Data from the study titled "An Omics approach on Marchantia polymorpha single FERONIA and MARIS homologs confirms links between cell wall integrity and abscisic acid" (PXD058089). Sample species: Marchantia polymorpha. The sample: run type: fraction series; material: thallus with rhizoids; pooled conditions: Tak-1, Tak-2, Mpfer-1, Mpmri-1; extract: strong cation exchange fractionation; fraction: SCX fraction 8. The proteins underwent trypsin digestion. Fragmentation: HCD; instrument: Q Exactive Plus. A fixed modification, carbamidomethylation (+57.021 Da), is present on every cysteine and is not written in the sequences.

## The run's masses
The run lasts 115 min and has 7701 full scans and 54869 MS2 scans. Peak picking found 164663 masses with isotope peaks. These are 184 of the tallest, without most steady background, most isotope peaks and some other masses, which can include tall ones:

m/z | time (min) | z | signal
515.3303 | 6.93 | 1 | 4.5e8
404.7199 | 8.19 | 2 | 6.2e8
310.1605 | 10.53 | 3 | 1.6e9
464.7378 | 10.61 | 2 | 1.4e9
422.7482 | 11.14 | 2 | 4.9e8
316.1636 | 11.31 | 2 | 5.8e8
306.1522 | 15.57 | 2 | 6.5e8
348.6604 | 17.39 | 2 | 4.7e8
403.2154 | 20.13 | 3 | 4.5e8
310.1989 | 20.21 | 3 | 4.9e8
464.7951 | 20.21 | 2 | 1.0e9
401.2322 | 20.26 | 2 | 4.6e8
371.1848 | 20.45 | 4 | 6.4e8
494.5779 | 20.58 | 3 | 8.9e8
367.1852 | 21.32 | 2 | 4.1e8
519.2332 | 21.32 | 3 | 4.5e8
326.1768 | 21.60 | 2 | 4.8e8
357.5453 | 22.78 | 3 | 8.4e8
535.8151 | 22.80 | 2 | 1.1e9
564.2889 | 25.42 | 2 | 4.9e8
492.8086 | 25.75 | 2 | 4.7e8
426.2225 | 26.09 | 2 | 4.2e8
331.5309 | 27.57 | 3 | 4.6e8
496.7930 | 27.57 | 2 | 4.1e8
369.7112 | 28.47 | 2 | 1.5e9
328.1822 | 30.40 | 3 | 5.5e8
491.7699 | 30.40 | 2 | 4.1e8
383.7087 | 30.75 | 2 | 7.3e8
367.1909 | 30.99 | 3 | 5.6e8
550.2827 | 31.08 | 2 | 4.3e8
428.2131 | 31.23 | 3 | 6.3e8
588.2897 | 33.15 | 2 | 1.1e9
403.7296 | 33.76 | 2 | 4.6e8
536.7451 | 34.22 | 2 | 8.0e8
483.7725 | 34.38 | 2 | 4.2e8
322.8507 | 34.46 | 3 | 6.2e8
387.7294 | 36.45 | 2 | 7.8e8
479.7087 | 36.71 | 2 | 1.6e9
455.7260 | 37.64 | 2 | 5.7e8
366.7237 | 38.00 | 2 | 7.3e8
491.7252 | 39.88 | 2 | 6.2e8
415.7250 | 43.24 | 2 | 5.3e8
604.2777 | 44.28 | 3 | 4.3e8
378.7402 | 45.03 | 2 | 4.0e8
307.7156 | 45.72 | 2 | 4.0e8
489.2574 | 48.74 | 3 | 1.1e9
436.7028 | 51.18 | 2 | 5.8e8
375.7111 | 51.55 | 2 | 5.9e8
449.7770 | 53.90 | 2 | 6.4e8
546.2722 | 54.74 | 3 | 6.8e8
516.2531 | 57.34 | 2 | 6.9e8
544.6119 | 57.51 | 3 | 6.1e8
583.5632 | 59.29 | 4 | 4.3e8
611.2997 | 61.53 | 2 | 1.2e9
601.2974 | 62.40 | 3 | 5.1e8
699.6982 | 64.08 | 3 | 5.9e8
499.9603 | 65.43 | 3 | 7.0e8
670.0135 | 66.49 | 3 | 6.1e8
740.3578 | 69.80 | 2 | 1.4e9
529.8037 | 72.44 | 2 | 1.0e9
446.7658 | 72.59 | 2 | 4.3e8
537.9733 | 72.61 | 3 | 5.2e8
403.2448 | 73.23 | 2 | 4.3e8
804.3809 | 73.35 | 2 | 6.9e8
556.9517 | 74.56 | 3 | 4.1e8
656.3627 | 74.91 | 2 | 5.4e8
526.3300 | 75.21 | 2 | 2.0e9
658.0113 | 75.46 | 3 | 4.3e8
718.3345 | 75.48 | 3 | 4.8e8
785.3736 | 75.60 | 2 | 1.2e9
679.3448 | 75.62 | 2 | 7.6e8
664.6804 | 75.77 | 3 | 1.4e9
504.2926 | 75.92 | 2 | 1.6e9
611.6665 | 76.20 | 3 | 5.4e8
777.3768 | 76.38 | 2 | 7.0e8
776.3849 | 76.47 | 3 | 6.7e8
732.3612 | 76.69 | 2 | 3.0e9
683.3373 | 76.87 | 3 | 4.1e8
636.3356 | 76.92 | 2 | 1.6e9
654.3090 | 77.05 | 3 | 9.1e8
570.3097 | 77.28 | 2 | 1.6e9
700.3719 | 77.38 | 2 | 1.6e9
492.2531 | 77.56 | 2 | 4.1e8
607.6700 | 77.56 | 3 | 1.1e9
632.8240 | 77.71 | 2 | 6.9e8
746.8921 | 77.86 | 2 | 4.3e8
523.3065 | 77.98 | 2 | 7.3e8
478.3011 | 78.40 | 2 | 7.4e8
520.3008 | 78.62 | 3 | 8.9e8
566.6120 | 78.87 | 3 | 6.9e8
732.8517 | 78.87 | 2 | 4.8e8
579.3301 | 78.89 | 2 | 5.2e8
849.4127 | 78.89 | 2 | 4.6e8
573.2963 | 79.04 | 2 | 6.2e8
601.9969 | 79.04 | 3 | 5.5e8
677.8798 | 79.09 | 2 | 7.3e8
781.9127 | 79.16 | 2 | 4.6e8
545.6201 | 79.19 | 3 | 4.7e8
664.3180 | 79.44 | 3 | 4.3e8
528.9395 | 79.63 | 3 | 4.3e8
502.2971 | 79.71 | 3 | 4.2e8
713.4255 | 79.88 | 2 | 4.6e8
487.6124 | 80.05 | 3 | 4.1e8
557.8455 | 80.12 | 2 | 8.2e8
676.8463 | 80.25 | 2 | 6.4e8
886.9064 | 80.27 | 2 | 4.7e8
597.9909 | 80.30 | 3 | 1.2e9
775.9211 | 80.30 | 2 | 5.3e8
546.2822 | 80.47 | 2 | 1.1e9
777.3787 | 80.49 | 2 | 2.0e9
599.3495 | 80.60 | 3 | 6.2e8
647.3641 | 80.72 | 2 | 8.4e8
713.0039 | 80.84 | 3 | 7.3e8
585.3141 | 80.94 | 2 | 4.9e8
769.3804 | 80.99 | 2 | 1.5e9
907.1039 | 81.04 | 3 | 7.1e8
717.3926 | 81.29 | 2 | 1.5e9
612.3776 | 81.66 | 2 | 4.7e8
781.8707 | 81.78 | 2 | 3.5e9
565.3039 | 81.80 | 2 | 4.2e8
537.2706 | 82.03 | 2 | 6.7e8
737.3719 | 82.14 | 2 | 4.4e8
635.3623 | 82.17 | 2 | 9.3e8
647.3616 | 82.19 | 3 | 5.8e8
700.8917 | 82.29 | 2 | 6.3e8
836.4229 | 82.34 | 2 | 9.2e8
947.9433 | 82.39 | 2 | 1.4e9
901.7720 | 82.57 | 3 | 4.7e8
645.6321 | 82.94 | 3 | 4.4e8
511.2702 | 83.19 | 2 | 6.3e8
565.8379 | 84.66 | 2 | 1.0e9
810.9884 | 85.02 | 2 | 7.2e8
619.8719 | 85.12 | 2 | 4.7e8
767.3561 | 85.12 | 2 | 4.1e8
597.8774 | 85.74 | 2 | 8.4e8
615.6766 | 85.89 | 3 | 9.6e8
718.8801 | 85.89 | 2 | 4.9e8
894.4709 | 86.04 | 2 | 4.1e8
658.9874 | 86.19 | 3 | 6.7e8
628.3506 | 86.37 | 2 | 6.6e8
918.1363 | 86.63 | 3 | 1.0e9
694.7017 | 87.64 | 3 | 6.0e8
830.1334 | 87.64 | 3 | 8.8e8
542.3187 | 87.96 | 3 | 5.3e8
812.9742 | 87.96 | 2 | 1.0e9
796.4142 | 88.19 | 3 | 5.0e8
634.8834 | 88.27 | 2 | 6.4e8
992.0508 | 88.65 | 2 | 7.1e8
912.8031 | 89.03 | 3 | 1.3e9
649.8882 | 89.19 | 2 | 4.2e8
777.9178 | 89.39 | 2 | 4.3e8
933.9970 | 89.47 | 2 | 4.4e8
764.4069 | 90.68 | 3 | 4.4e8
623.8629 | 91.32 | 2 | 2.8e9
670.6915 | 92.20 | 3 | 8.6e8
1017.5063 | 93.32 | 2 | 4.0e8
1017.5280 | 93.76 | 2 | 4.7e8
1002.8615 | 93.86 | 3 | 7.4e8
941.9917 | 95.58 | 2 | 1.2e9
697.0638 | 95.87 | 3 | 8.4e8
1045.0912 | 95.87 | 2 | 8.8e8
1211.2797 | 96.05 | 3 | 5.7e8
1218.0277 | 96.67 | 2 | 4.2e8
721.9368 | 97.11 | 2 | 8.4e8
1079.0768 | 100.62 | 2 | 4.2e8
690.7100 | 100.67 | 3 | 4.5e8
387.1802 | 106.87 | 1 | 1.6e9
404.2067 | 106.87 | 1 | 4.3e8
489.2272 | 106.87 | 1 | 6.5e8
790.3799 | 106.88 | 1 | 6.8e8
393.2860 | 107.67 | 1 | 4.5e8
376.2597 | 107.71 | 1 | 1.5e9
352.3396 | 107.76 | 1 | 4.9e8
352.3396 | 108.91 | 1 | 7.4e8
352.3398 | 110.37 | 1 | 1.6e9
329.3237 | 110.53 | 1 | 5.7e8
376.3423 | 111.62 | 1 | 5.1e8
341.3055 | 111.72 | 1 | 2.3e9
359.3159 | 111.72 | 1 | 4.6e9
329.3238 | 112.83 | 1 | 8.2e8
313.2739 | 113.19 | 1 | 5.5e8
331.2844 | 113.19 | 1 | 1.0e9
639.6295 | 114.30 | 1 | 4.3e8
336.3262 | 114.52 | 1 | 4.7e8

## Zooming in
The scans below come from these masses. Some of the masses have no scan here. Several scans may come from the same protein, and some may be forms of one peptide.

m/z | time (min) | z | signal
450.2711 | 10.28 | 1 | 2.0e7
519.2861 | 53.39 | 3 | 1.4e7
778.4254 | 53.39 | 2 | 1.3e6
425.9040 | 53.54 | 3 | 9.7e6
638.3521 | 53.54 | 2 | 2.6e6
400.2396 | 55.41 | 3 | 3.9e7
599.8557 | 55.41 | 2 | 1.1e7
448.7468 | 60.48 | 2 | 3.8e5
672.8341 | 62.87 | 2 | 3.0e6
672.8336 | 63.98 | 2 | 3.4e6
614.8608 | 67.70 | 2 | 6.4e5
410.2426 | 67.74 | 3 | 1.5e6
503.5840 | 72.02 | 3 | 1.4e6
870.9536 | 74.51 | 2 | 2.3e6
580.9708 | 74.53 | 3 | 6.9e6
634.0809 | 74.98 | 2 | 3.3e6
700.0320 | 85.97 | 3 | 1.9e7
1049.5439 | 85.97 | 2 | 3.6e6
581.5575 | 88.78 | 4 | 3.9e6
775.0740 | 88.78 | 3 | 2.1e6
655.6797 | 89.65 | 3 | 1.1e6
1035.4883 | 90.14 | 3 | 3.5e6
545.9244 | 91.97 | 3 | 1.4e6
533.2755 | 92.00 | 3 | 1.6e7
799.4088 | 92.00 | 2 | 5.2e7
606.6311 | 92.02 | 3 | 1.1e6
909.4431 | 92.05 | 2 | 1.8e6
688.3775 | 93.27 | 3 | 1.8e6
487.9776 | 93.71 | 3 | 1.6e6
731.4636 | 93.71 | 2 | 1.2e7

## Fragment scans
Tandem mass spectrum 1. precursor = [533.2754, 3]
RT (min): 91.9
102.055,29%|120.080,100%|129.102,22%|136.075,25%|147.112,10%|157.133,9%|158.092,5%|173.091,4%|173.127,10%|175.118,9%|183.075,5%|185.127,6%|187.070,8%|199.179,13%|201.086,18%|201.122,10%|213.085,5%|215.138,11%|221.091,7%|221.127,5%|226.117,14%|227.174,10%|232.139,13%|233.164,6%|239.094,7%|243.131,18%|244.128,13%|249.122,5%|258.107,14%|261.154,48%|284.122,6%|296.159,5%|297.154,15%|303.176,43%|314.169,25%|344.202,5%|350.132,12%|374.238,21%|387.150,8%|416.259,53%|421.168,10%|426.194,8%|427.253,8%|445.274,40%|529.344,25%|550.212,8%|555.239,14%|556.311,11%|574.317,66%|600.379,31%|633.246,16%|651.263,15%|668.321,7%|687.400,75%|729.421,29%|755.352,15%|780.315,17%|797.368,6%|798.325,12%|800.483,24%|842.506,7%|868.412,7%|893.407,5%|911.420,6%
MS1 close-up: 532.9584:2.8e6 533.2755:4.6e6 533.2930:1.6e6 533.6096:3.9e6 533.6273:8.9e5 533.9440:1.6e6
Assignment: YGEAETFLLEALNK
Assignment confidence: secure, 99%
Source protein: Coatomer subunit epsilon (Mp_1g28220, A0AAF6AV57)
Peak labels: imm E 102.055, imm F 120.080, y1-H2O+ 129.102, imm Y 136.075, y1+ 147.112, AL-CO internal 157.133, EA-CO internal 173.091, EA-H2O internal 183.075, AL internal 185.127, GE internal 187.070, LL-CO internal 199.179, EA internal 201.086, LE-CO internal 215.138, b2+ 221.091, TF-CO internal 221.127, LL internal 227.174, LE internal 243.131, y2-NH3+ 244.128, TF internal 249.122, GEA internal 258.107, y2+ 261.154, LEA-H2O internal 296.159, LEA internal 314.169, y6++ 344.202, b3+ 350.132, y3+ 374.238, GEAE internal 387.150, b4+ 421.168, LLEA internal 427.253, y4+ 445.274, b5+ 550.212, y5-H2O+ 556.311, y5+ 574.317, b6-H2O+ 633.246, b6+ 651.263, y6+ 687.400, b7-H2O+ 780.315, b7+ 798.325, y7+ 800.483, b8-H2O+ 893.407

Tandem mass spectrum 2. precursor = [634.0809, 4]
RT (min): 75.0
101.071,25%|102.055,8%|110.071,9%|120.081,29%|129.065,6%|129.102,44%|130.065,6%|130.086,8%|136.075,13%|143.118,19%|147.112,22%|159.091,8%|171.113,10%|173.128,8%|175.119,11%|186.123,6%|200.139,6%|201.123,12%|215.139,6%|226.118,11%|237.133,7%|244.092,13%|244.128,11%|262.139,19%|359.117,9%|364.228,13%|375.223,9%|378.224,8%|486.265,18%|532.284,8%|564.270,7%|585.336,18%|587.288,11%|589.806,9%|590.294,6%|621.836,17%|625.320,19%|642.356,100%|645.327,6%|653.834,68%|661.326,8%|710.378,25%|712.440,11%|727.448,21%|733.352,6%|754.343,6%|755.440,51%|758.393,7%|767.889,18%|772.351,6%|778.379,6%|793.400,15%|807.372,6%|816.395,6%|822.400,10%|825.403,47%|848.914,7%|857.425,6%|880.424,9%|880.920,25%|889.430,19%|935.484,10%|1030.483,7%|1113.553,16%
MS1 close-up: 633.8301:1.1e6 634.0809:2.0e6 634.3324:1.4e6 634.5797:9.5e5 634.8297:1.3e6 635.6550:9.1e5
Assignment: LRSEVGIQDDLGADKLTM[Oxidation]QALDK as its M+1 isotope
Assignment confidence: secure, 99%
Source protein: Uncharacterized protein (AXG93_2018s1420, A0A176WFC4)
Peak labels: imm Q 101.071, imm E 102.055, GA internal 129.065, y1-H2O+ 129.102, y1-NH3+ 130.086, GI-CO internal 143.118, y1+ 147.112, GI internal 171.113, LT internal 215.139, QD internal 244.092, y2-H2O+ 244.128, y2+ 262.139, QDD internal 359.117, y3+ 375.223, b7++ 378.224, b4+ 486.265, b5+ 585.336, y10++ 589.806, y12-CH4SO++ 621.836, y11++ 625.320, b6+ 642.356, y12-NH3++ 645.327, y12++ 653.834, y13++ 710.378, a7+ 727.448, b7+ 755.440, y14++ 767.889, y15-CH4SO++ 793.400, y15-H2O++ 816.395, y7+ 822.400, y15++ 825.403, y16-H2O++ 880.424, y16-NH3++ 880.920, y16++ 889.430, y8+ 935.484, b10+ 1113.553

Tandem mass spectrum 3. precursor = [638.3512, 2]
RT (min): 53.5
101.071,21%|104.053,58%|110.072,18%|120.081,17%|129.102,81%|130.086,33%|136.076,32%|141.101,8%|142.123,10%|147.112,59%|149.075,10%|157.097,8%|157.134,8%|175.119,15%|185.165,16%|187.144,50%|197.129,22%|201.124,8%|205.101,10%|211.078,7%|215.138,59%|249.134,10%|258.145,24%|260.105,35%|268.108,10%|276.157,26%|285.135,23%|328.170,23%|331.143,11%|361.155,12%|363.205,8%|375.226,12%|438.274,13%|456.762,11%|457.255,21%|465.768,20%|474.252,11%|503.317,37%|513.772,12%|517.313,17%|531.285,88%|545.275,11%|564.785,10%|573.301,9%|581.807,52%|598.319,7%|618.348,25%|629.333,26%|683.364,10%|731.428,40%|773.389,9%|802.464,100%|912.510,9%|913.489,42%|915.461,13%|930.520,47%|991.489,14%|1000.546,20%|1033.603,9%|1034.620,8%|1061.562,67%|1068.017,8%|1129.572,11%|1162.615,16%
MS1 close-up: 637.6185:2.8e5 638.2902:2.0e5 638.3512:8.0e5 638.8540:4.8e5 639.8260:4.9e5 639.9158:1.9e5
Assignment: LTMQALDKVEK
Assignment confidence: secure, 99%
Source protein: Uncharacterized protein (AXG93_2018s1420, A0A176WFC4)
Peak labels: imm Q 101.071, imm M 104.053, y1-H2O+ 129.102, y1-NH3+ 130.086, y1+ 147.112, a2+ 187.144, b2-H2O+ 197.129, b2+ 215.138, y2-H2O+ 258.145, MQ internal 260.105, y2+ 276.157, b3-H2O+ 328.170, MQA internal 331.143, TMQ internal 361.155, y3+ 375.226, y8-H2O++ 456.762, y8-NH3++ 457.255, y8++ 465.768, y4+ 503.317, y9++ 531.285, b5+ 545.275, y10-NH3++ 573.301, y10++ 581.807, y5+ 618.348, y6+ 731.428, b7+ 773.389, y7+ 802.464, y8-H2O+ 912.510, y8-NH3+ 913.489, y8+ 930.520, b9+ 1000.546, y9+ 1061.562, b10+ 1129.572, y10+ 1162.615

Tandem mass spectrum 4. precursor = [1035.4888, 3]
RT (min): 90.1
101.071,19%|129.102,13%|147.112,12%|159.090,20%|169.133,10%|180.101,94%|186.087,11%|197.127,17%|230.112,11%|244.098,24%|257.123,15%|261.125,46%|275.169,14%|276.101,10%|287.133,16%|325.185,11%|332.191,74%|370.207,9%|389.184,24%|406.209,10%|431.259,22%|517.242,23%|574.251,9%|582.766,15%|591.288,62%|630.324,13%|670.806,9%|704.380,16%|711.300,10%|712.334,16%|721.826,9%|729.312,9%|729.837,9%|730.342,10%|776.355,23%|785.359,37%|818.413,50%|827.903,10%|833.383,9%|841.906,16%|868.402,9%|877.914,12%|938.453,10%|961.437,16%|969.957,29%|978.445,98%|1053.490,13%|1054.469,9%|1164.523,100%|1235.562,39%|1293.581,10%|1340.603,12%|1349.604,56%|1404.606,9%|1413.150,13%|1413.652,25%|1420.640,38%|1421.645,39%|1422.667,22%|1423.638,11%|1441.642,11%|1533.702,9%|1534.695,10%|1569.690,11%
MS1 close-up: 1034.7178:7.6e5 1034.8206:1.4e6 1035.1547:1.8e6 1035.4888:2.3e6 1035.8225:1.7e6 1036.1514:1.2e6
Assignment: LM[Oxidation]QQIDEDHTLTQLANAWCNICVGGAK as its M+2 isotope
Assignment confidence: secure, 99%
Source protein: Coatomer subunit epsilon (Mp_1g28220, A0AAF6AV57)
Peak labels: imm Q 101.071, y1-H2O+ 129.102, y1+ 147.112, imm W 159.090, AN internal 186.087, b2-CH4SO+ 197.127, TQ internal 230.112, QQ internal 257.123, b2+ 261.125, y3+ 275.169, M[Oxidation]Q internal 276.101, b3-CH4SO+ 325.185, y4+ 332.191, QQI internal 370.207, b3+ 389.184, y5+ 431.259, b4+ 517.242, y10-NH3++ 574.251, y10++ 582.766, y6+ 591.288, b5+ 630.324, b11++ 670.806, b12-H2O++ 712.334, b13-H2O++ 776.355, b13++ 785.359, y8+ 818.413, b14-NH3++ 833.383, b14++ 841.906, y17++ 938.453, b17-NH3++ 961.437, b17++ 969.957, y9+ 978.445, y10+ 1164.523, y11+ 1235.562, b11+ 1340.603, y12+ 1349.604, y25-NH3++ 1413.150, a12+ 1413.652, y13+ 1420.640, y25++ 1421.645, b12-H2O+ 1423.638, b12+ 1441.642

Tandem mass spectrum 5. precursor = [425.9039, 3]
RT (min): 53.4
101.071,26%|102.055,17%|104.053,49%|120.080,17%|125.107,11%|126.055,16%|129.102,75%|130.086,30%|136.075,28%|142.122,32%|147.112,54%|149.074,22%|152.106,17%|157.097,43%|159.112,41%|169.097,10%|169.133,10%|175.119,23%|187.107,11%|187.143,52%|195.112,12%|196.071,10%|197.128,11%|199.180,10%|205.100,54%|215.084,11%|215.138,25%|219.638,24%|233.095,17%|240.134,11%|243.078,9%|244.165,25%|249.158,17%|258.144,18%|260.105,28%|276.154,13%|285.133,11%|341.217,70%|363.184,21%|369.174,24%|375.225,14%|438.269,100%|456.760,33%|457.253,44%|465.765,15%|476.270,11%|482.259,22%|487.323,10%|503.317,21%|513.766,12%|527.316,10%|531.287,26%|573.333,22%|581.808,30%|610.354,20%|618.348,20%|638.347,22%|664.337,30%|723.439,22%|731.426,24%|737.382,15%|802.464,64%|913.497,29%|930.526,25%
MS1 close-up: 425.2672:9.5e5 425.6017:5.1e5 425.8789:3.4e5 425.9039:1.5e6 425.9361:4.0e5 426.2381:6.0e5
Same neutral mass as scan 3, in a different charge state and at about the same time. The peaks in common include scan 3's y4+, y5+, y6+, y7+, y8+, y8++, y9++ and y10++.
Assignment: LTMQALDKVEK
Assignment confidence: secure, 99%
Source protein: Uncharacterized protein (AXG93_2018s1420, A0A176WFC4)
Peak labels: imm Q 101.071, imm E 102.055, imm M 104.053, y1-H2O+ 129.102, y1-NH3+ 130.086, y1+ 147.112, a2+ 187.143, b2-H2O+ 197.128, b2+ 215.138, y2-H2O+ 258.144, y2+ 276.154, y3+ 375.225, y8-H2O++ 456.760, y8-NH3++ 457.253, y8++ 465.765, y4+ 503.317, y9++ 531.287, y10++ 581.808, y5+ 618.348, precursor++ 638.347, y6+ 731.426, y7+ 802.464, y8-NH3+ 913.497, y8+ 930.526
Probably mixed in: IKPAAELIPPPK (3+), giving y2+ 244.165, y3+ 341.217, y4+ 438.269, b6+ 610.354, b7+ 723.439

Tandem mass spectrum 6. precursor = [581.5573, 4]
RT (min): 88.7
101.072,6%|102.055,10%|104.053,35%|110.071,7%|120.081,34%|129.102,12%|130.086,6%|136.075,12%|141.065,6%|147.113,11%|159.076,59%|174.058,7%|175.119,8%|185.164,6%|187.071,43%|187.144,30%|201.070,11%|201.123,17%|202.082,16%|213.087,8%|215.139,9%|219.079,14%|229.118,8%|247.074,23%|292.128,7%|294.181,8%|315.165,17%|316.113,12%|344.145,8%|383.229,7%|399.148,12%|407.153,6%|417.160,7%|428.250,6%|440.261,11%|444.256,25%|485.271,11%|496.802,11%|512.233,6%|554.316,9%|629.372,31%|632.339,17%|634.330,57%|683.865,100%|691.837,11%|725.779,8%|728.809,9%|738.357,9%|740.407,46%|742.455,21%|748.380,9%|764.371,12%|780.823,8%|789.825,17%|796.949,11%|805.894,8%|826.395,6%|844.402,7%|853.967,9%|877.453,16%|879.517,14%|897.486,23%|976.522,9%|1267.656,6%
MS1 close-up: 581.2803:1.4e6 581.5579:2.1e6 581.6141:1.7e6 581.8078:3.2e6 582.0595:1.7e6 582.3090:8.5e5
Assignment: DAETISNLIVCDLHLGKPTAR
Assignment confidence: secure, 99%
Source protein: Coatomer subunit epsilon (Mp_1g28220, A0AAF6AV57)
Peak labels: imm E 102.055, imm H 110.071, a2+ 159.076, y1+ 175.119, b2+ 187.071, TI-CO internal 187.144, IS internal 201.123, SN internal 202.082, TI internal 215.139, DL internal 229.118, ISN internal 315.165, b3+ 316.113, b4-H2O+ 399.148, b4+ 417.160, ISNL internal 428.250, y8++ 440.261, y4+ 444.256, y9++ 496.802, b5-H2O+ 512.233, y10++ 554.316, y6+ 629.372, y11++ 634.330, y12++ 683.865, y13++ 740.407, y7+ 742.455, y14++ 796.949, b8-H2O+ 826.395, b8+ 844.402, y15++ 853.967, y8+ 879.517, y16++ 897.486, y11+ 1267.656

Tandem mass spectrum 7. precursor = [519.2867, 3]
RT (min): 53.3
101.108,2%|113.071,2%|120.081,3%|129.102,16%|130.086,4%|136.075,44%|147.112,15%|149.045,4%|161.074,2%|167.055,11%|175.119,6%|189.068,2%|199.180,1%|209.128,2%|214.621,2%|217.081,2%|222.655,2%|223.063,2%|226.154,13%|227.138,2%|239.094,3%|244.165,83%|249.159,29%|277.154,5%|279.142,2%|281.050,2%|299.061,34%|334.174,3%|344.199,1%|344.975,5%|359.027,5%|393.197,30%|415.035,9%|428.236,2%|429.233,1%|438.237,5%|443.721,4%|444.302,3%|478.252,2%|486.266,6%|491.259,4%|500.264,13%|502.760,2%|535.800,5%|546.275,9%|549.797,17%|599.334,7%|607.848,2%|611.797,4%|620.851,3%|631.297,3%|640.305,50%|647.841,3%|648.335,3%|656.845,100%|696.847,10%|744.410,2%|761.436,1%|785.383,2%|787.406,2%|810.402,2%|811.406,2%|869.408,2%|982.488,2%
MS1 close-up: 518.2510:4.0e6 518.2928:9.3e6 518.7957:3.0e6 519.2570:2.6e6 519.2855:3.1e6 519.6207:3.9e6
Assignment: RRDELDTLVVDPK
Assignment confidence: secure, 99%
Source protein: Uncharacterized protein (AXG93_2018s1420, A0A176WFC4)
Peak labels: imm K 101.108, y1-H2O+ 129.102, y1-NH3+ 130.086, y1+ 147.112, b3++ 214.621, DT internal 217.081, y2-H2O+ 226.154, y2-NH3+ 227.138, y2+ 244.165, b4++ 279.142, b6++ 393.197, b3+ 428.236, DTLV internal 429.233, b7++ 443.721, b8-H2O++ 491.259, b8++ 500.264, b9++ 549.797, b10++ 599.334, b11-H2O++ 647.841, b11-NH3++ 648.335, b11++ 656.845, b6+ 785.383, b7-NH3+ 869.408, b8-NH3+ 982.488

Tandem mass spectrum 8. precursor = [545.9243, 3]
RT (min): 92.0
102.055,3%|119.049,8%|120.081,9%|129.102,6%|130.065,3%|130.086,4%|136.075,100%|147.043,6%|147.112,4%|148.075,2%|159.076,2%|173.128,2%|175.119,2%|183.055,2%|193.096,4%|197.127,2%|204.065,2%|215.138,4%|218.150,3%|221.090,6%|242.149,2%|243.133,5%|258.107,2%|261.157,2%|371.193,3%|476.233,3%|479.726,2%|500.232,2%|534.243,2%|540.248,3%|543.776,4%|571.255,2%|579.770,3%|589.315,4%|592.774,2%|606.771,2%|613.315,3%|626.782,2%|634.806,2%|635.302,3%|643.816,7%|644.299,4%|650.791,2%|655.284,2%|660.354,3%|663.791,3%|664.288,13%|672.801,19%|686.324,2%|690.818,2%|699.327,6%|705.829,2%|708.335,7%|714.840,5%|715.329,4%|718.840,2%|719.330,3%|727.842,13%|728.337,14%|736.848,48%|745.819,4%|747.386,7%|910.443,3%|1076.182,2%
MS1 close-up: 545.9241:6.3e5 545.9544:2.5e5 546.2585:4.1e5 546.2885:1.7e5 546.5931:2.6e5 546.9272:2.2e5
Assignment: YGEAETFLLEALNK, carrying a calcium ion in place of two protons (+37.947 Da) at an undetermined site
Assignment confidence: outside chance, 30%
Source protein: Coatomer subunit epsilon (Mp_1g28220, A0AAF6AV57), if the peptide is right
Peak labels: imm E 102.055, imm F 120.081, y1-H2O+ 129.102, y1-NH3+ 130.086, imm Y 136.075, y1+ 147.112, a2+ 193.096, b2+ 221.090, GEA internal 258.107, y2+ 261.157, precursor-NH3+++ 540.248, y9++ 543.776, y11-H2O++ 634.806, y11-NH3++ 635.302, y11++ 643.816, y12-H2O++ 699.327, y12++ 708.335, y13-H2O++ 727.842, y13-NH3++ 728.337, y13++ 736.848

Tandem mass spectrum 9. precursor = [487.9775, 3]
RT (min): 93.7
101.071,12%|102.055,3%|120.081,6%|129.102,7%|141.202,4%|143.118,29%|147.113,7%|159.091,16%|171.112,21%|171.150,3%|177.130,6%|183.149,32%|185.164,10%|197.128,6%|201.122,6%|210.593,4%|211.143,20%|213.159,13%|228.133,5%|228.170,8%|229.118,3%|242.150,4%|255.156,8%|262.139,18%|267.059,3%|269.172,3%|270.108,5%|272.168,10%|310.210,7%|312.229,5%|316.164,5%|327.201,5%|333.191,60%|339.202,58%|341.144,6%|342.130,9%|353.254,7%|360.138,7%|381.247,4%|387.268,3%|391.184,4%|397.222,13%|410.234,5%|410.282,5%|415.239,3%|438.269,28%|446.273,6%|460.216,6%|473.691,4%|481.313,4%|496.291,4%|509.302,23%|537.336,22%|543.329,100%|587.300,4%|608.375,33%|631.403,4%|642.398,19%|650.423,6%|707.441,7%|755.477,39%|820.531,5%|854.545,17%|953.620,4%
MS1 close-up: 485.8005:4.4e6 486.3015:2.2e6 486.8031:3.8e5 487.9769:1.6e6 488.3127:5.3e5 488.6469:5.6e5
Assignment: VAPIQVVIVPIWK
Assignment confidence: secure, 99%
Source protein: proline--tRNA ligase (AXG93_2145s1010, A0A176W001)
Peak labels: imm Q 101.071, y1-H2O+ 129.102, a2+ 143.118, y1+ 147.113, imm W 159.091, b2+ 171.112, PI-CO internal 183.149, VI-CO internal 185.164, VP internal 197.128, PI internal 211.143, VI internal 213.159, QV internal 228.133, IQ internal 242.150, y4++ 272.168, IVP internal 310.210, VVI internal 312.229, y2-NH3+ 316.164, QVV internal 327.201, y2+ 333.191, PIQ internal 339.202, a4+ 353.254, b4+ 381.247, PIW internal 397.222, PIQV internal 438.269, y3+ 446.273, a5+ 481.313, VPIW internal 496.291, b5+ 509.302, PIQVV internal 537.336, y4+ 543.329, b6+ 608.375, y5+ 642.398, PIQVVI internal 650.423, b7+ 707.441, y6+ 755.477, b8+ 820.531, y7+ 854.545, y8+ 953.620

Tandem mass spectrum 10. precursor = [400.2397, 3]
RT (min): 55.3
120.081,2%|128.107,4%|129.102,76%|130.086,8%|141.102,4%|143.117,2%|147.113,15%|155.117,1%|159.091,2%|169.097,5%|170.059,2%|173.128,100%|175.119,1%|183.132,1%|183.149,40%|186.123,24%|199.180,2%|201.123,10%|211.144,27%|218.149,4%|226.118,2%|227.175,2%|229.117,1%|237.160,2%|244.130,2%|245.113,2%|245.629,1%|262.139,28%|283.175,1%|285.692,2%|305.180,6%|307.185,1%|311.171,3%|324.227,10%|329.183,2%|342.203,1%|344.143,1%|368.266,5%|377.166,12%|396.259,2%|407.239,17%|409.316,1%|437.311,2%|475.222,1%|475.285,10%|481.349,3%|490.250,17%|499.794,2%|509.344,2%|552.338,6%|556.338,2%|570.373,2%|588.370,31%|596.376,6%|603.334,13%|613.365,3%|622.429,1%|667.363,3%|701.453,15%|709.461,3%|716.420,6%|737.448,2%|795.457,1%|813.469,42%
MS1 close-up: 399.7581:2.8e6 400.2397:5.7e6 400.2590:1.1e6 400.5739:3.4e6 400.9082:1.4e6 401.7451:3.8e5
Assignment: SLGKPLLLDDK
Assignment confidence: secure, 99%
Source protein: Uncharacterized protein (AXG93_2018s1420, A0A176WFC4)
Peak labels: y1-H2O+ 129.102, y1-NH3+ 130.086, y1+ 147.113, a2+ 173.128, PL-CO internal 183.149, GK internal 186.123, LL-CO internal 199.180, b2+ 201.123, PL internal 211.144, LL internal 227.175, LD internal 229.117, y2-H2O+ 244.130, y2-NH3+ 245.113, y4++ 245.629, y2+ 262.139, GKP internal 283.175, PLL internal 324.227, LLD internal 342.203, LDD internal 344.143, y3+ 377.166, LGKP internal 396.259, y7++ 407.239, PLLL internal 437.311, y4+ 490.250, y9++ 499.794, PLLLD internal 552.338, y10++ 556.338, b6+ 596.376, y5+ 603.334, PLLLDD internal 667.363, b7+ 709.461, y6+ 716.420, y7-H2O+ 795.457, y7+ 813.469

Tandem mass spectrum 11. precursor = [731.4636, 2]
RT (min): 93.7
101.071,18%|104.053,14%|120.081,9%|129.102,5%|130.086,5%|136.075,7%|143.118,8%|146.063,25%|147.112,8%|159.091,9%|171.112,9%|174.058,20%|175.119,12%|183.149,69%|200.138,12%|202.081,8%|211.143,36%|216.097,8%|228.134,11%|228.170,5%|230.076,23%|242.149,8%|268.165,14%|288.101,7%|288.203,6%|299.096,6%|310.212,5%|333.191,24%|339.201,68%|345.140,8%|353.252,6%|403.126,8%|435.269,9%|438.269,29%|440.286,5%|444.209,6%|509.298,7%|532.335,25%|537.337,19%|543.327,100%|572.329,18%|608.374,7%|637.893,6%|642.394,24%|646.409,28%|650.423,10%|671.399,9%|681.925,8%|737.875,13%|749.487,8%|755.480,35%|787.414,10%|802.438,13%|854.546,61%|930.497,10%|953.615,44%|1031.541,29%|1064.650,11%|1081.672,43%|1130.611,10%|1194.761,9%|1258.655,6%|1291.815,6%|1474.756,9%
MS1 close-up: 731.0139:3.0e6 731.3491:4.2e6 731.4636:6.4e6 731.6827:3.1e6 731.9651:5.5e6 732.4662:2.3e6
Same neutral mass as scan 9, in a different charge state and at about the same time. The peaks in common include scan 9's b6+, y1+, y2+, y4+, y5+, y6+, y7+ and y8+.
Assignment: VAPIQVVIVPIWK
Assignment confidence: secure, 99%
Source protein: proline--tRNA ligase (AXG93_2145s1010, A0A176W001)
Peak labels: imm Q 101.071, y1-H2O+ 129.102, y1-NH3+ 130.086, a2+ 143.118, y1+ 147.112, imm W 159.091, b2+ 171.112, PI-CO internal 183.149, QV-CO internal 200.138, PI internal 211.143, QV internal 228.134, IQ internal 242.149, b3+ 268.165, IVP internal 310.212, y2+ 333.191, PIQ internal 339.201, PIQV internal 438.269, IQVV internal 440.286, PIQVV internal 537.337, y4+ 543.327, b6+ 608.374, y11-NH3++ 637.893, y5+ 642.394, y11++ 646.409, PIQVVI internal 650.423, y12++ 681.925, y6+ 755.480, y7+ 854.546, y8+ 953.615, y9-NH3+ 1064.650, y9+ 1081.672, y10+ 1194.761, y11+ 1291.815

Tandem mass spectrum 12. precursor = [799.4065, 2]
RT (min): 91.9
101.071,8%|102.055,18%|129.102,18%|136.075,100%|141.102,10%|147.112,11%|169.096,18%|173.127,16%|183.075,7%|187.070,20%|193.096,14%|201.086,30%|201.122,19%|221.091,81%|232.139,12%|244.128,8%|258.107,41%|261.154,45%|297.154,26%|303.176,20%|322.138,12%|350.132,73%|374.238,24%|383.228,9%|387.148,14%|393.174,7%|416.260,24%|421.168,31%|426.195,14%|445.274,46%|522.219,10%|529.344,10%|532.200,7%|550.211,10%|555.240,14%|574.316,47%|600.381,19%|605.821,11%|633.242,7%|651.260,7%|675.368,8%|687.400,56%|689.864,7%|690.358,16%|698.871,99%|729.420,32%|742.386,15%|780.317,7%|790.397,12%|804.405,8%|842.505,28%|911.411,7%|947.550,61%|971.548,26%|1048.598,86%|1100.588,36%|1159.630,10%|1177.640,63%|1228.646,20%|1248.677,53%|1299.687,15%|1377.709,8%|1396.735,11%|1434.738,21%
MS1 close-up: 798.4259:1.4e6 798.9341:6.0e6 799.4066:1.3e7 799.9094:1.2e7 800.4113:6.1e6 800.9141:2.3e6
Same neutral mass as scan 1, at another charge and at about the same time. Shared peaks include that scan's b5+, b6+, y1+, y2+, y3+, y4+, y5+ and y6+.
Assignment: YGEAETFLLEALNK
Assignment confidence: secure, 99%
Source protein: Coatomer subunit epsilon (Mp_1g28220, A0AAF6AV57)
Peak labels: imm E 102.055, y1-H2O+ 129.102, imm Y 136.075, y1+ 147.112, EA-H2O internal 183.075, GE internal 187.070, a2+ 193.096, EA internal 201.086, b2+ 221.091, y2-NH3+ 244.128, GEA internal 258.107, y2+ 261.154, a3+ 322.138, b3+ 350.132, y3+ 374.238, GEAE internal 387.148, a4+ 393.174, b4+ 421.168, y4+ 445.274, a5+ 522.219, b5-H2O+ 532.200, b5+ 550.211, y5+ 574.316, b6-H2O+ 633.242, b6+ 651.260, y6+ 687.400, b7-H2O+ 780.317, precursor-H2O++ 790.397, b8+ 911.411, y8+ 947.550, y9+ 1048.598, y10-H2O+ 1159.630, y10+ 1177.640, y11+ 1248.677, y12+ 1377.709, y13+ 1434.738

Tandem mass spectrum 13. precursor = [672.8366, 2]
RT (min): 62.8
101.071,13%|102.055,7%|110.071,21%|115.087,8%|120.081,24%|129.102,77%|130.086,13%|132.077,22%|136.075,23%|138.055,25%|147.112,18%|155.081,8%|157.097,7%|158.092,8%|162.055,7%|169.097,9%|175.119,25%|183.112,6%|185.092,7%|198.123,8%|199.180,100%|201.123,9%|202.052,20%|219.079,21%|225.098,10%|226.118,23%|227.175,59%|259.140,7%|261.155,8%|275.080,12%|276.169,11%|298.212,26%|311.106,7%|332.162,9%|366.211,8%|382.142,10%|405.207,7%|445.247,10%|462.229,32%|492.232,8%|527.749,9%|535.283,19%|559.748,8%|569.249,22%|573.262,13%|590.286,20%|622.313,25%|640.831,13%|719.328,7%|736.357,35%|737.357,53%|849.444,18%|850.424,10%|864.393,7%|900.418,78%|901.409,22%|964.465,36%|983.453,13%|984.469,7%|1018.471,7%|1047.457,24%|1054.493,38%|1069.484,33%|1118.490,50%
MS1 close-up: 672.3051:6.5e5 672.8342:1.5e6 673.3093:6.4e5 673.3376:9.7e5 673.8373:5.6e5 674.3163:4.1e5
Assignment: LLAM[Oxidation]YFQGGSNK
Assignment confidence: secure, 99%
Source protein: Coatomer subunit epsilon (Mp_1g28220, A0AAF6AV57)
Peak labels: imm Q 101.071, imm F 120.081, y1-H2O+ 129.102, y1-NH3+ 130.086, imm Y 136.075, y1+ 147.112, a2+ 199.180, AM[Oxidation] internal 219.079, b2+ 227.175, y2+ 261.155, b3+ 298.212, M[Oxidation]Y internal 311.106, LAM[Oxidation] internal 332.162, AM[Oxidation]Y internal 382.142, y4+ 405.207, b4+ 445.247, y5+ 462.229, y10-CH4SO++ 527.749, y10++ 559.748, y6-NH3+ 573.262, y6+ 590.286, precursor-CH4SO++ 640.831, y7+ 737.357, y8+ 900.418, y9-CH4SO+ 983.453, y9+ 1047.457, y10-CH4SO+ 1054.493, y10+ 1118.490

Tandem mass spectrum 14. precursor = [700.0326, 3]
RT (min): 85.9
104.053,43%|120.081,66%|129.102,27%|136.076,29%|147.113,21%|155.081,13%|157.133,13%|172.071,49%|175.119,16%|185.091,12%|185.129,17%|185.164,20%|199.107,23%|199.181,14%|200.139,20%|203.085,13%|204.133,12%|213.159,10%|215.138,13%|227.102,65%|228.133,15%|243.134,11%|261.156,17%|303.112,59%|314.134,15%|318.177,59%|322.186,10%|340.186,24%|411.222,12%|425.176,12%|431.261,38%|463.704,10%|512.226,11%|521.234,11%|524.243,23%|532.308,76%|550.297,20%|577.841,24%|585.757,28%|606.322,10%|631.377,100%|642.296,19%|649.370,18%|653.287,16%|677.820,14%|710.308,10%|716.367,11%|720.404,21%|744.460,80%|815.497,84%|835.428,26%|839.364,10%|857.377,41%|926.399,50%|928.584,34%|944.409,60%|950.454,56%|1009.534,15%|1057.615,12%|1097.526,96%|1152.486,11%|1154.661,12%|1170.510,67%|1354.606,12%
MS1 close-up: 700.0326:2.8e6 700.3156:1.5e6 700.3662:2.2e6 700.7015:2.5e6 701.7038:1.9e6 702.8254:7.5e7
Assignment: EASHVEGFSPELALVTIGGGK
Assignment confidence: secure, 99%
Source protein: proline--tRNA ligase (AXG93_2145s1010, A0A176W001)
Peak labels: imm F 120.081, y1-H2O+ 129.102, y1+ 147.113, LA-CO internal 157.133, GGG internal 172.071, SP internal 185.091, LA internal 185.129, LV-CO internal 185.164, PE-CO internal 199.107, y2+ 204.133, LV internal 213.159, TI internal 215.138, PE internal 227.102, IGG internal 228.133, EL internal 243.134, y3+ 261.156, SPE internal 314.134, y4+ 318.177, PEL internal 340.186, PELA internal 411.222, b4+ 425.176, y5+ 431.261, b9-H2O++ 463.704, b10-H2O++ 512.226, b10++ 521.234, b5+ 524.243, y6+ 532.308, y12++ 577.841, b11++ 585.757, y7+ 631.377, b12++ 642.296, b6+ 653.287, b13++ 677.820, b7+ 710.308, y8+ 744.460, y9+ 815.497, b8-H2O+ 839.364, b8+ 857.377, b9-H2O+ 926.399, y10+ 928.584, b9+ 944.409, y11+ 1057.615, b11-H2O+ 1152.486, b11+ 1170.510

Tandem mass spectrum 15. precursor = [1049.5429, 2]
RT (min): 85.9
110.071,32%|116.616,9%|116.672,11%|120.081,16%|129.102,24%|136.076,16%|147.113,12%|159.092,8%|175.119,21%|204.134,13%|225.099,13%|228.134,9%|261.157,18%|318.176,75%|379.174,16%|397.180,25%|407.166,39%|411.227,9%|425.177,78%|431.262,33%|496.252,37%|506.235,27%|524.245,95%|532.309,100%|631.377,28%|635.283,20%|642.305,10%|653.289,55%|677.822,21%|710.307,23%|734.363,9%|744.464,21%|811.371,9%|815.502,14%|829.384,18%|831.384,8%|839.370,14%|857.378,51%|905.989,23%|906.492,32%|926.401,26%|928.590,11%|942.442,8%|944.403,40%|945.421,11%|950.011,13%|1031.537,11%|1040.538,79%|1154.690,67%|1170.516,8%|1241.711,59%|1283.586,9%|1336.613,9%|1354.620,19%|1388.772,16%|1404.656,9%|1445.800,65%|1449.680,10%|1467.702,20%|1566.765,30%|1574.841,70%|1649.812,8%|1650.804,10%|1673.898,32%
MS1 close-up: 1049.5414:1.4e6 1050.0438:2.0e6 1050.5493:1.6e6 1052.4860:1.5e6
The same neutral mass as scan 14, in a different charge state and at about the same time. Shared peaks include scan 14's y3+, y4+, y5+, y6+, y7+, y8+, y9+ and y10+.
Assignment: EASHVEGFSPELALVTIGGGK
Assignment confidence: secure, 99%
Source protein: proline--tRNA ligase (AXG93_2145s1010, A0A176W001)
Peak labels: imm H 110.071, imm F 120.081, y1-H2O+ 129.102, y1+ 147.113, y2+ 204.134, SH internal 225.099, IGG internal 228.134, y3+ 261.157, y4+ 318.176, a4+ 397.180, b4-H2O+ 407.166, PELA internal 411.227, b4+ 425.177, y5+ 431.262, a5+ 496.252, b5-H2O+ 506.235, b5+ 524.245, y6+ 532.309, y7+ 631.377, b6-H2O+ 635.283, b12++ 642.305, b6+ 653.289, b13++ 677.822, b7+ 710.307, b14++ 734.363, y8+ 744.464, y9+ 815.502, a8+ 829.384, b8-H2O+ 839.370, b8+ 857.378, y18++ 905.989, y18++ isotope 906.492, b9-H2O+ 926.401, y10+ 928.590, b9+ 944.403, precursor-H2O++ 1040.538, y12+ 1154.690, b11+ 1170.516, y13+ 1241.711, b12+ 1283.586, b13-H2O+ 1336.613, b13+ 1354.620, y14+ 1388.772, y15+ 1445.800, b14-H2O+ 1449.680, b14+ 1467.702, b15+ 1566.765, y16+ 1574.841, b16-H2O+ 1649.812, b16-H2O+ isotope 1650.804, y17+ 1673.898

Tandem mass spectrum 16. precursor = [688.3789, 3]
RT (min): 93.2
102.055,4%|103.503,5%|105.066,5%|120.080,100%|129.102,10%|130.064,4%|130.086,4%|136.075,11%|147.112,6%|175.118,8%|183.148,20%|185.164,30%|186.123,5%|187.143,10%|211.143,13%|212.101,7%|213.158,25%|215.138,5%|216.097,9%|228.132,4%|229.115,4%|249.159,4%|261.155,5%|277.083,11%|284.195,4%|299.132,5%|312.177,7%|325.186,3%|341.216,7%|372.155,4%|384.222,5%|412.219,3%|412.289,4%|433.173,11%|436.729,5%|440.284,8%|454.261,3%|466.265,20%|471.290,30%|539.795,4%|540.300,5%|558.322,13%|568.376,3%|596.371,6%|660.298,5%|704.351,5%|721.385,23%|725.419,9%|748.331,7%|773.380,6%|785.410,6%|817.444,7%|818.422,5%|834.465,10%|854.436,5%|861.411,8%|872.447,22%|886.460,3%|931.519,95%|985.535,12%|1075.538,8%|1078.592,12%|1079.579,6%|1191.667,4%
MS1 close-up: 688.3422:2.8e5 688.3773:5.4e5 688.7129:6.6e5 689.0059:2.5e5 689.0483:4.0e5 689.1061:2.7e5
Assignment: VLAGVGVEM[Oxidation]IFPLYSPNIK
Assignment confidence: secure, 99%
Source protein: Plastid ribosomal protein L19 (Mp_3g02740, A0AAF6AWT1)
Peak labels: imm E 102.055, imm F 120.080, y1-H2O+ 129.102, y1-NH3+ 130.086, imm Y 136.075, y1+ 147.112, PL-CO internal 183.148, a2+ 185.164, PL internal 211.143, PN internal 212.101, b2+ 213.158, NI internal 228.132, VE internal 229.115, EM[Oxidation] internal 277.083, b3+ 284.195, SPN internal 299.132, PNI internal 325.186, b4+ 341.216, SPNI internal 412.219, a5+ 412.289, GVEM[Oxidation] internal 433.173, b5+ 440.284, y4-NH3+ 454.261, y8++ 466.265, y4+ 471.290, y9++ 539.795, y9++ isotope 540.300, y5+ 558.322, a7+ 568.376, b7+ 596.371, y6-NH3+ 704.351, y6+ 721.385, b8+ 725.419, y7-NH3+ 817.444, y7+ 834.465, b9-H2O+ 854.436, b9+ 872.447, y8+ 931.519, b10+ 985.535, y9+ 1078.592, y10+ 1191.667

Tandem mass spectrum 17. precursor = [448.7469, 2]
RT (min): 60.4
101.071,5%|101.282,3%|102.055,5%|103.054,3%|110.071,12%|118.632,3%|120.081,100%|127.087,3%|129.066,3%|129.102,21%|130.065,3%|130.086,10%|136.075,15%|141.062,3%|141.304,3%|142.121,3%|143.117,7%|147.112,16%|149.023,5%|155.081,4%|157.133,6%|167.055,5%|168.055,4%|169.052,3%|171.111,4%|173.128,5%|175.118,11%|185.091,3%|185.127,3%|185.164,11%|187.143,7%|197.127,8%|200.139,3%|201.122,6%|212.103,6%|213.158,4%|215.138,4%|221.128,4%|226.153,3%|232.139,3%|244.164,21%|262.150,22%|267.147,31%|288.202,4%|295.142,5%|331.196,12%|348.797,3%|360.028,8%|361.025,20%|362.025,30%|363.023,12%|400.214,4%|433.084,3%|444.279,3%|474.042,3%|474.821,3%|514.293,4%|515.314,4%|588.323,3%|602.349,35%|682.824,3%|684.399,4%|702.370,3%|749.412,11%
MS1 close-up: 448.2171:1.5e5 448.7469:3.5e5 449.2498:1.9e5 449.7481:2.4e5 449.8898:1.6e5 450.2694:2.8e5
Assignment: FFSALSPK
Assignment confidence: secure, 99%
Source protein: Uncharacterized protein (AXG93_2167s1190, A0A176W438)
Peak labels: imm F 120.081, y1-H2O+ 129.102, y1-NH3+ 130.086, y1+ 147.112, AL-CO internal 157.133, LS-CO internal 173.128, SP internal 185.091, AL internal 185.127, LS internal 201.122, y2-H2O+ 226.153, y2+ 244.164, a2+ 267.147, b2+ 295.142, y3+ 331.196, y4+ 444.279, y5+ 515.314, y6+ 602.349, y7+ 749.412

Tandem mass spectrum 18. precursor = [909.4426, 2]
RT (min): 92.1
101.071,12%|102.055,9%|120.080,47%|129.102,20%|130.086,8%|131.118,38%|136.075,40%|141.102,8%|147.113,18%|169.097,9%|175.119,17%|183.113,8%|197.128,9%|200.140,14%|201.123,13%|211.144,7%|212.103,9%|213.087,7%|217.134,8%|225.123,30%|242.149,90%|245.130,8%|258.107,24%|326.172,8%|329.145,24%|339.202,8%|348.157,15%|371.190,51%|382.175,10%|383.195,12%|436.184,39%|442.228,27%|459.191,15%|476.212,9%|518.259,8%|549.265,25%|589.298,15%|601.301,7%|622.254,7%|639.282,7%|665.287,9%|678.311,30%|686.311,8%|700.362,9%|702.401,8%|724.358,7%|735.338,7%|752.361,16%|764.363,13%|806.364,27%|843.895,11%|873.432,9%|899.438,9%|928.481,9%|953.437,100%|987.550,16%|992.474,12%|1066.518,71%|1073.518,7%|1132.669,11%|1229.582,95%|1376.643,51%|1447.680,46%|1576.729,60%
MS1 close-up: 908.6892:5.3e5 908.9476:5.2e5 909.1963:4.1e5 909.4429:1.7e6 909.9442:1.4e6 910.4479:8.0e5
Assignment: IQEAFYIFQELCEK
Assignment confidence: secure, 99%
Source protein: Coatomer subunit epsilon (Mp_1g28220, A0AAF6AV57)
Peak labels: imm Q 101.071, imm E 102.055, imm F 120.080, y1-H2O+ 129.102, y1-NH3+ 130.086, imm Y 136.075, y1+ 147.113, b2-NH3+ 225.123, b2+ 242.149, QE internal 258.107, QEA internal 329.145, b3+ 371.190, AFY internal 382.175, y3+ 436.184, b4+ 442.228, QEAF internal 476.212, IFQE internal 518.259, y4+ 549.265, b5+ 589.298, y5+ 678.311, b6-NH3+ 735.338, b6+ 752.361, y6+ 806.364, y13-H2O++ 843.895, y7+ 953.437, y8+ 1066.518, y9+ 1229.582, y10+ 1376.643, y11+ 1447.680, y12+ 1576.729

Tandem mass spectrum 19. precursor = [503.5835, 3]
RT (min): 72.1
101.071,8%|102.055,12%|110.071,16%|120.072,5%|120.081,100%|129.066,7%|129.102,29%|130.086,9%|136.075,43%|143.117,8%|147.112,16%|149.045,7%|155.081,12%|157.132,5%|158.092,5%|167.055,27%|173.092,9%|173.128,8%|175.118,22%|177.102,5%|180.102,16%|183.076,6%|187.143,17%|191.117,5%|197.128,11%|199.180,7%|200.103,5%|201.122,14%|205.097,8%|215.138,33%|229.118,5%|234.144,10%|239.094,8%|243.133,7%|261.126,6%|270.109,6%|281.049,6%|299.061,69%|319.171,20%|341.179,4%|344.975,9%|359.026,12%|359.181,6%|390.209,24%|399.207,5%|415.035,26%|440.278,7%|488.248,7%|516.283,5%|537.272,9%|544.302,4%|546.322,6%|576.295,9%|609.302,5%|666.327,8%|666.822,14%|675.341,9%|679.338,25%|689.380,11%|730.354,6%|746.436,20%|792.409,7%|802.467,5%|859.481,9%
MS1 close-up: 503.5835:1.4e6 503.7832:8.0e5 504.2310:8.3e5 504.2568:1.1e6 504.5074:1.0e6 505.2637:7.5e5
Assignment: unknown

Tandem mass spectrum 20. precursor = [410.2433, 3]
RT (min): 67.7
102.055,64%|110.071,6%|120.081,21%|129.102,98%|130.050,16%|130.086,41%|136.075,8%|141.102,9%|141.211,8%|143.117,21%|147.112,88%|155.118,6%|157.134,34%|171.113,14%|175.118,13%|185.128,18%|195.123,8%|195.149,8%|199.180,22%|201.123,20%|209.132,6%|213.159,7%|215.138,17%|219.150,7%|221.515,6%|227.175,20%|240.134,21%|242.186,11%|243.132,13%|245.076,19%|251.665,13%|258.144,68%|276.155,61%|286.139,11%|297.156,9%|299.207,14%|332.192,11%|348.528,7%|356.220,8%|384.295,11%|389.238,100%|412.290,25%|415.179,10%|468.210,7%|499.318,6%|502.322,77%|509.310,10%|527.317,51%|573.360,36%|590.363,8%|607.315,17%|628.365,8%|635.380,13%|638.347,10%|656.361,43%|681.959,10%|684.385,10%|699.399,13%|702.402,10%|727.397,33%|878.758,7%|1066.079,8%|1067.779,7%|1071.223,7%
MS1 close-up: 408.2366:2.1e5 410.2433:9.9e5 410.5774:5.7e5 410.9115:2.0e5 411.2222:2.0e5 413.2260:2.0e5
Assignment: KLGLDEALLEK
Assignment confidence: secure, 99%
Source protein: Uncharacterized protein (AXG93_2018s1420, A0A176WFC4)
Peak labels: imm E 102.055, y1-H2O+ 129.102, y1-NH3+ 130.086, b3-H2O++ 141.102, LG-CO internal 143.117, y1+ 147.112, AL-CO internal 157.134, LG internal 171.113, AL internal 185.128, y3++ 195.123, LL-CO internal 199.180, LE-CO internal 215.138, LL internal 227.175, b2+ 242.186, LE internal 243.132, DE internal 245.076, y4++ 251.665, y2-H2O+ 258.144, y2+ 276.155, GLD internal 286.139, b3+ 299.207, LLE internal 356.220, a4+ 384.295, y3+ 389.238, b4+ 412.290, GLDE internal 415.179, y4+ 502.322, b5-H2O+ 509.310, b5+ 527.317, y5+ 573.360, a6+ 628.365, b6-H2O+ 638.347, b6+ 656.361, y6-H2O+ 684.385, a7+ 699.399, y6+ 702.402, b7+ 727.397

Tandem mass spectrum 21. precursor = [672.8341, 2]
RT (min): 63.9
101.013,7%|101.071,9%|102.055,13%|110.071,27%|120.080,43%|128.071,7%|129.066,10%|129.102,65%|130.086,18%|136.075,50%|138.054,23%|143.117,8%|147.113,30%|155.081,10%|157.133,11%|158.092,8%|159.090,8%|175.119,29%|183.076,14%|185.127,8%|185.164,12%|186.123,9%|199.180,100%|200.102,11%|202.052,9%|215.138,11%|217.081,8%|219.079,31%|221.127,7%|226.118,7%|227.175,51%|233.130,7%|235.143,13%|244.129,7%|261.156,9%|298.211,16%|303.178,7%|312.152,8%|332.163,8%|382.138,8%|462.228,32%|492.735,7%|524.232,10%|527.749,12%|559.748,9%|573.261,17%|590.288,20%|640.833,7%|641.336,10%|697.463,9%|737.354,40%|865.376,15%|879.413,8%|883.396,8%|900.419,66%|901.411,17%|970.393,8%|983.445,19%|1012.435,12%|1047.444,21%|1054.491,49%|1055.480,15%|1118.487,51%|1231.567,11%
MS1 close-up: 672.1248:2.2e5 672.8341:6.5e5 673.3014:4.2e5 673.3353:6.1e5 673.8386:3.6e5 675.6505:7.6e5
Same precursor as scan 13. Shared peaks include that scan's y2+, y5+, y6+, y7+, y8+, y9+, y10+ and y10++.
Assignment: LLAM[Oxidation]YFQGGSNK
Assignment confidence: secure, 99%
Source protein: Coatomer subunit epsilon (Mp_1g28220, A0AAF6AV57)
Peak labels: imm Q 101.071, imm F 120.080, y1-H2O+ 129.102, y1-NH3+ 130.086, imm Y 136.075, y1+ 147.113, LA-CO internal 157.133, LA internal 185.127, a2+ 199.180, AM[Oxidation] internal 219.079, b2+ 227.175, y2-NH3+ 244.129, y2+ 261.156, b3+ 298.211, LAM[Oxidation] internal 332.163, y5+ 462.228, y9++ 524.232, y10-CH4SO++ 527.749, y10++ 559.748, y6-NH3+ 573.261, y6+ 590.288, precursor-CH4SO++ 640.833, precursor-CH4SO++ isotope 641.336, y7+ 737.354, y8-NH3+ 883.396, y8+ 900.419, y9+ 1047.444, y10-CH4SO+ 1054.491, y10+ 1118.487, y11+ 1231.567

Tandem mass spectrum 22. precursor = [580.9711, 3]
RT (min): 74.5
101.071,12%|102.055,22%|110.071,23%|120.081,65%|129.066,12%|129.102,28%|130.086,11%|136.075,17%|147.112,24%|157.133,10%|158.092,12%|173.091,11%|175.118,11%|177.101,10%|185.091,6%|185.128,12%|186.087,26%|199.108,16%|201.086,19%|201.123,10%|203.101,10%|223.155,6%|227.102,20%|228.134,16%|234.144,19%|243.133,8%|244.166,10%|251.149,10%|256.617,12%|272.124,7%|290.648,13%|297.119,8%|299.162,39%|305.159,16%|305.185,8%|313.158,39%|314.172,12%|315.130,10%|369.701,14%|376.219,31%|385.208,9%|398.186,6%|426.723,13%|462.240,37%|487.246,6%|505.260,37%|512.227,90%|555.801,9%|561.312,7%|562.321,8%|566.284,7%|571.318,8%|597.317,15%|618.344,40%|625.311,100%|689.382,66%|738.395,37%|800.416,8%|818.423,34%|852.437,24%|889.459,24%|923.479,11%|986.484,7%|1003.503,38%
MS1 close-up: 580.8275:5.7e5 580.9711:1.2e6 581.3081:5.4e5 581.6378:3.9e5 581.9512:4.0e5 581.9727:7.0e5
Assignment: HIM[Oxidation]NLLNAEALEAASK
Assignment confidence: secure, 99%
Source protein: Plastid ribosomal protein L19 (Mp_3g02740, A0AAF6AWT1)
Peak labels: imm E 102.055, imm H 110.071, y1-H2O+ 129.102, y1-NH3+ 130.086, y1+ 147.112, AL-CO internal 157.133, NA-CO internal 158.092, AE-CO internal 173.091, AL internal 185.128, NA internal 186.087, AE internal 201.086, a2+ 223.155, NL internal 228.134, y2+ 234.144, LE internal 243.133, b2+ 251.149, b4++ 256.617, AEA internal 272.124, NAE-H2O internal 297.119, y3+ 305.185, b5++ 313.158, EAL internal 314.172, NAE internal 315.130, b6++ 369.701, y4+ 376.219, AEAL internal 385.208, b3+ 398.186, b7++ 426.723, b8++ 462.240, y5-H2O+ 487.246, y5+ 505.260, b4+ 512.227, b5-CH4SO+ 561.312, a5+ 597.317, y6+ 618.344, b5+ 625.311, y7+ 689.382, b6+ 738.395, y8-H2O+ 800.416, y8+ 818.423, b7+ 852.437, y9+ 889.459, b8+ 923.479, y10-NH3+ 986.484, y10+ 1003.503

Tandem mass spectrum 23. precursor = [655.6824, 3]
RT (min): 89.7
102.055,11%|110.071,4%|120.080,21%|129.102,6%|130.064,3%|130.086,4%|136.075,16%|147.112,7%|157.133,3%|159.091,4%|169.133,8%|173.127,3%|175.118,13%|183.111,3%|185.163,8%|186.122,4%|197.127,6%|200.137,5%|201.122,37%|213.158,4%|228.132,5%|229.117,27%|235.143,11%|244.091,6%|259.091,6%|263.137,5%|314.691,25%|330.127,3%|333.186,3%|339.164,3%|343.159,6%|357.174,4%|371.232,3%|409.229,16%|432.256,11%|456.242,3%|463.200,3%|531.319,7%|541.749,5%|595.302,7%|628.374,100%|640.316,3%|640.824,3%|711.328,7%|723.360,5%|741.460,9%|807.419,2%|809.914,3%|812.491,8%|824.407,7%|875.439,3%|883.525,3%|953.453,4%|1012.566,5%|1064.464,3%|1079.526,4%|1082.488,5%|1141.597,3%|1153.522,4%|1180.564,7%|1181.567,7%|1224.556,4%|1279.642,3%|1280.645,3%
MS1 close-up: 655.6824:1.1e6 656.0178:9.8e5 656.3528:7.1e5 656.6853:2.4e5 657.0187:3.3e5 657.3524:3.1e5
Assignment: VYETFAIEEAAIPVVTGR
Assignment confidence: secure, 99%
Source protein: proline--tRNA ligase (AXG93_2145s1010, A0A176W001)
Peak labels: imm E 102.055, imm F 120.080, imm Y 136.075, PV-CO internal 169.133, VT-CO internal 173.127, y1+ 175.118, VT-H2O internal 183.111, PV internal 197.127, VT internal 201.122, a2+ 235.143, EE internal 259.091, b2+ 263.137, y6++ 314.691, EEA internal 330.127, y3+ 333.186, y7++ 371.232, y4+ 432.256, y5+ 531.319, y6+ 628.374, b6+ 711.328, y7+ 741.460, y8+ 812.491, b7+ 824.407, y9+ 883.525, b8+ 953.453, y10+ 1012.566, b9-H2O+ 1064.464, b9+ 1082.488, y11+ 1141.597, b10+ 1153.522, b11+ 1224.556

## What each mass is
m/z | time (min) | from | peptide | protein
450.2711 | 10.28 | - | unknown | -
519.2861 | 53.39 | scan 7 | RRDELDTLVVDPK | Uncharacterized protein (A0A176WFC4)
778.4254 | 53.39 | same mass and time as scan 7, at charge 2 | RRDELDTLVVDPK | Uncharacterized protein (A0A176WFC4)
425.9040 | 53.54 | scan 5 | LTMQALDKVEK | Uncharacterized protein (A0A176WFC4)
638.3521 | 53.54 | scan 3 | LTMQALDKVEK | Uncharacterized protein (A0A176WFC4)
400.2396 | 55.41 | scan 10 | SLGKPLLLDDK | Uncharacterized protein (A0A176WFC4)
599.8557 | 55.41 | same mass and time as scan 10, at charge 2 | SLGKPLLLDDK | Uncharacterized protein (A0A176WFC4)
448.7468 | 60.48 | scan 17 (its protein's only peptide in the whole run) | FFSALSPK | Uncharacterized protein (A0A176W438) (rests on one peptide)
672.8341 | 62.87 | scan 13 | LLAM[Oxidation]YFQGGSNK | Coatomer subunit epsilon (A0AAF6AV57)
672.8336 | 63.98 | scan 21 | LLAM[Oxidation]YFQGGSNK | Coatomer subunit epsilon (A0AAF6AV57)
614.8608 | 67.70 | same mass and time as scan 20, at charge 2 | KLGLDEALLEK | Uncharacterized protein (A0A176WFC4)
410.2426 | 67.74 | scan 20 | KLGLDEALLEK | Uncharacterized protein (A0A176WFC4)
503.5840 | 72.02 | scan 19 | unknown | -
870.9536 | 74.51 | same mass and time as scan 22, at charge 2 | HIM[Oxidation]NLLNAEALEAASK | Plastid ribosomal protein L19 (A0AAF6AWT1)
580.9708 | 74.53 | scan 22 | HIM[Oxidation]NLLNAEALEAASK | Plastid ribosomal protein L19 (A0AAF6AWT1)
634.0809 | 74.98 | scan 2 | LRSEVGIQDDLGADKLTM[Oxidation]QALDK as its M+1 isotope | Uncharacterized protein (A0A176WFC4)
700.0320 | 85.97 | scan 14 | EASHVEGFSPELALVTIGGGK | proline--tRNA ligase (A0A176W001)
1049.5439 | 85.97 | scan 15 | EASHVEGFSPELALVTIGGGK | proline--tRNA ligase (A0A176W001)
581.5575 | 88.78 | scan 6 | DAETISNLIVCDLHLGKPTAR | Coatomer subunit epsilon (A0AAF6AV57)
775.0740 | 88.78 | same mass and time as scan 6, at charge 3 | DAETISNLIVCDLHLGKPTAR | Coatomer subunit epsilon (A0AAF6AV57)
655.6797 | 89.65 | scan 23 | VYETFAIEEAAIPVVTGR | proline--tRNA ligase (A0A176W001)
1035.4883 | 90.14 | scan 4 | LM[Oxidation]QQIDEDHTLTQLANAWCNICVGGAK as its M+2 isotope | Coatomer subunit epsilon (A0AAF6AV57)
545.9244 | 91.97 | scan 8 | YGEAETFLLEALNK + a calcium ion in place of two protons (+37.947 Da) (site open) (only a guess) | Coatomer subunit epsilon (A0AAF6AV57), if the peptide is right
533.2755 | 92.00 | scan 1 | YGEAETFLLEALNK | Coatomer subunit epsilon (A0AAF6AV57)
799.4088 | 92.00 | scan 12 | YGEAETFLLEALNK | Coatomer subunit epsilon (A0AAF6AV57)
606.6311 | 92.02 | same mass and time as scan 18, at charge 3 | IQEAFYIFQELCEK | Coatomer subunit epsilon (A0AAF6AV57)
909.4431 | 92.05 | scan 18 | IQEAFYIFQELCEK | Coatomer subunit epsilon (A0AAF6AV57)
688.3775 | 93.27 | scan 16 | VLAGVGVEM[Oxidation]IFPLYSPNIK | Plastid ribosomal protein L19 (A0AAF6AWT1)
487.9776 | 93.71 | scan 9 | VAPIQVVIVPIWK | proline--tRNA ligase (A0A176W001)
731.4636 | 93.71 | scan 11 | VAPIQVVIVPIWK | proline--tRNA ligase (A0A176W001)

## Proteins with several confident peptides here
- Scans 1, 4, 6, 12, 13, 18 and 21: 5 peptides of Coatomer subunit epsilon (Mp_1g28220, A0AAF6AV57). These scans cover residues 74-85, 159-199, 220-233 and 237-257 of its 292 residues. Scan 8 may belong here too.
- Scans 2, 3, 5, 7, 10 and 20: 5 peptides of Uncharacterized protein (AXG93_2018s1420, A0A176WFC4). These scans cover residues 117-153, 169-179 and 209-221 of its 229 residues.
- Scans 9, 11, 14, 15 and 23: 3 peptides of proline--tRNA ligase (AXG93_2145s1010, A0A176W001). These scans cover residues 168-188, 269-286 and 373-385 of its 570 residues.
- Scans 16 and 22: 2 peptides of Plastid ribosomal protein L19 (Mp_3g02740, A0AAF6AWT1). These scans cover residues 126-141 and 191-209 of its 237 residues.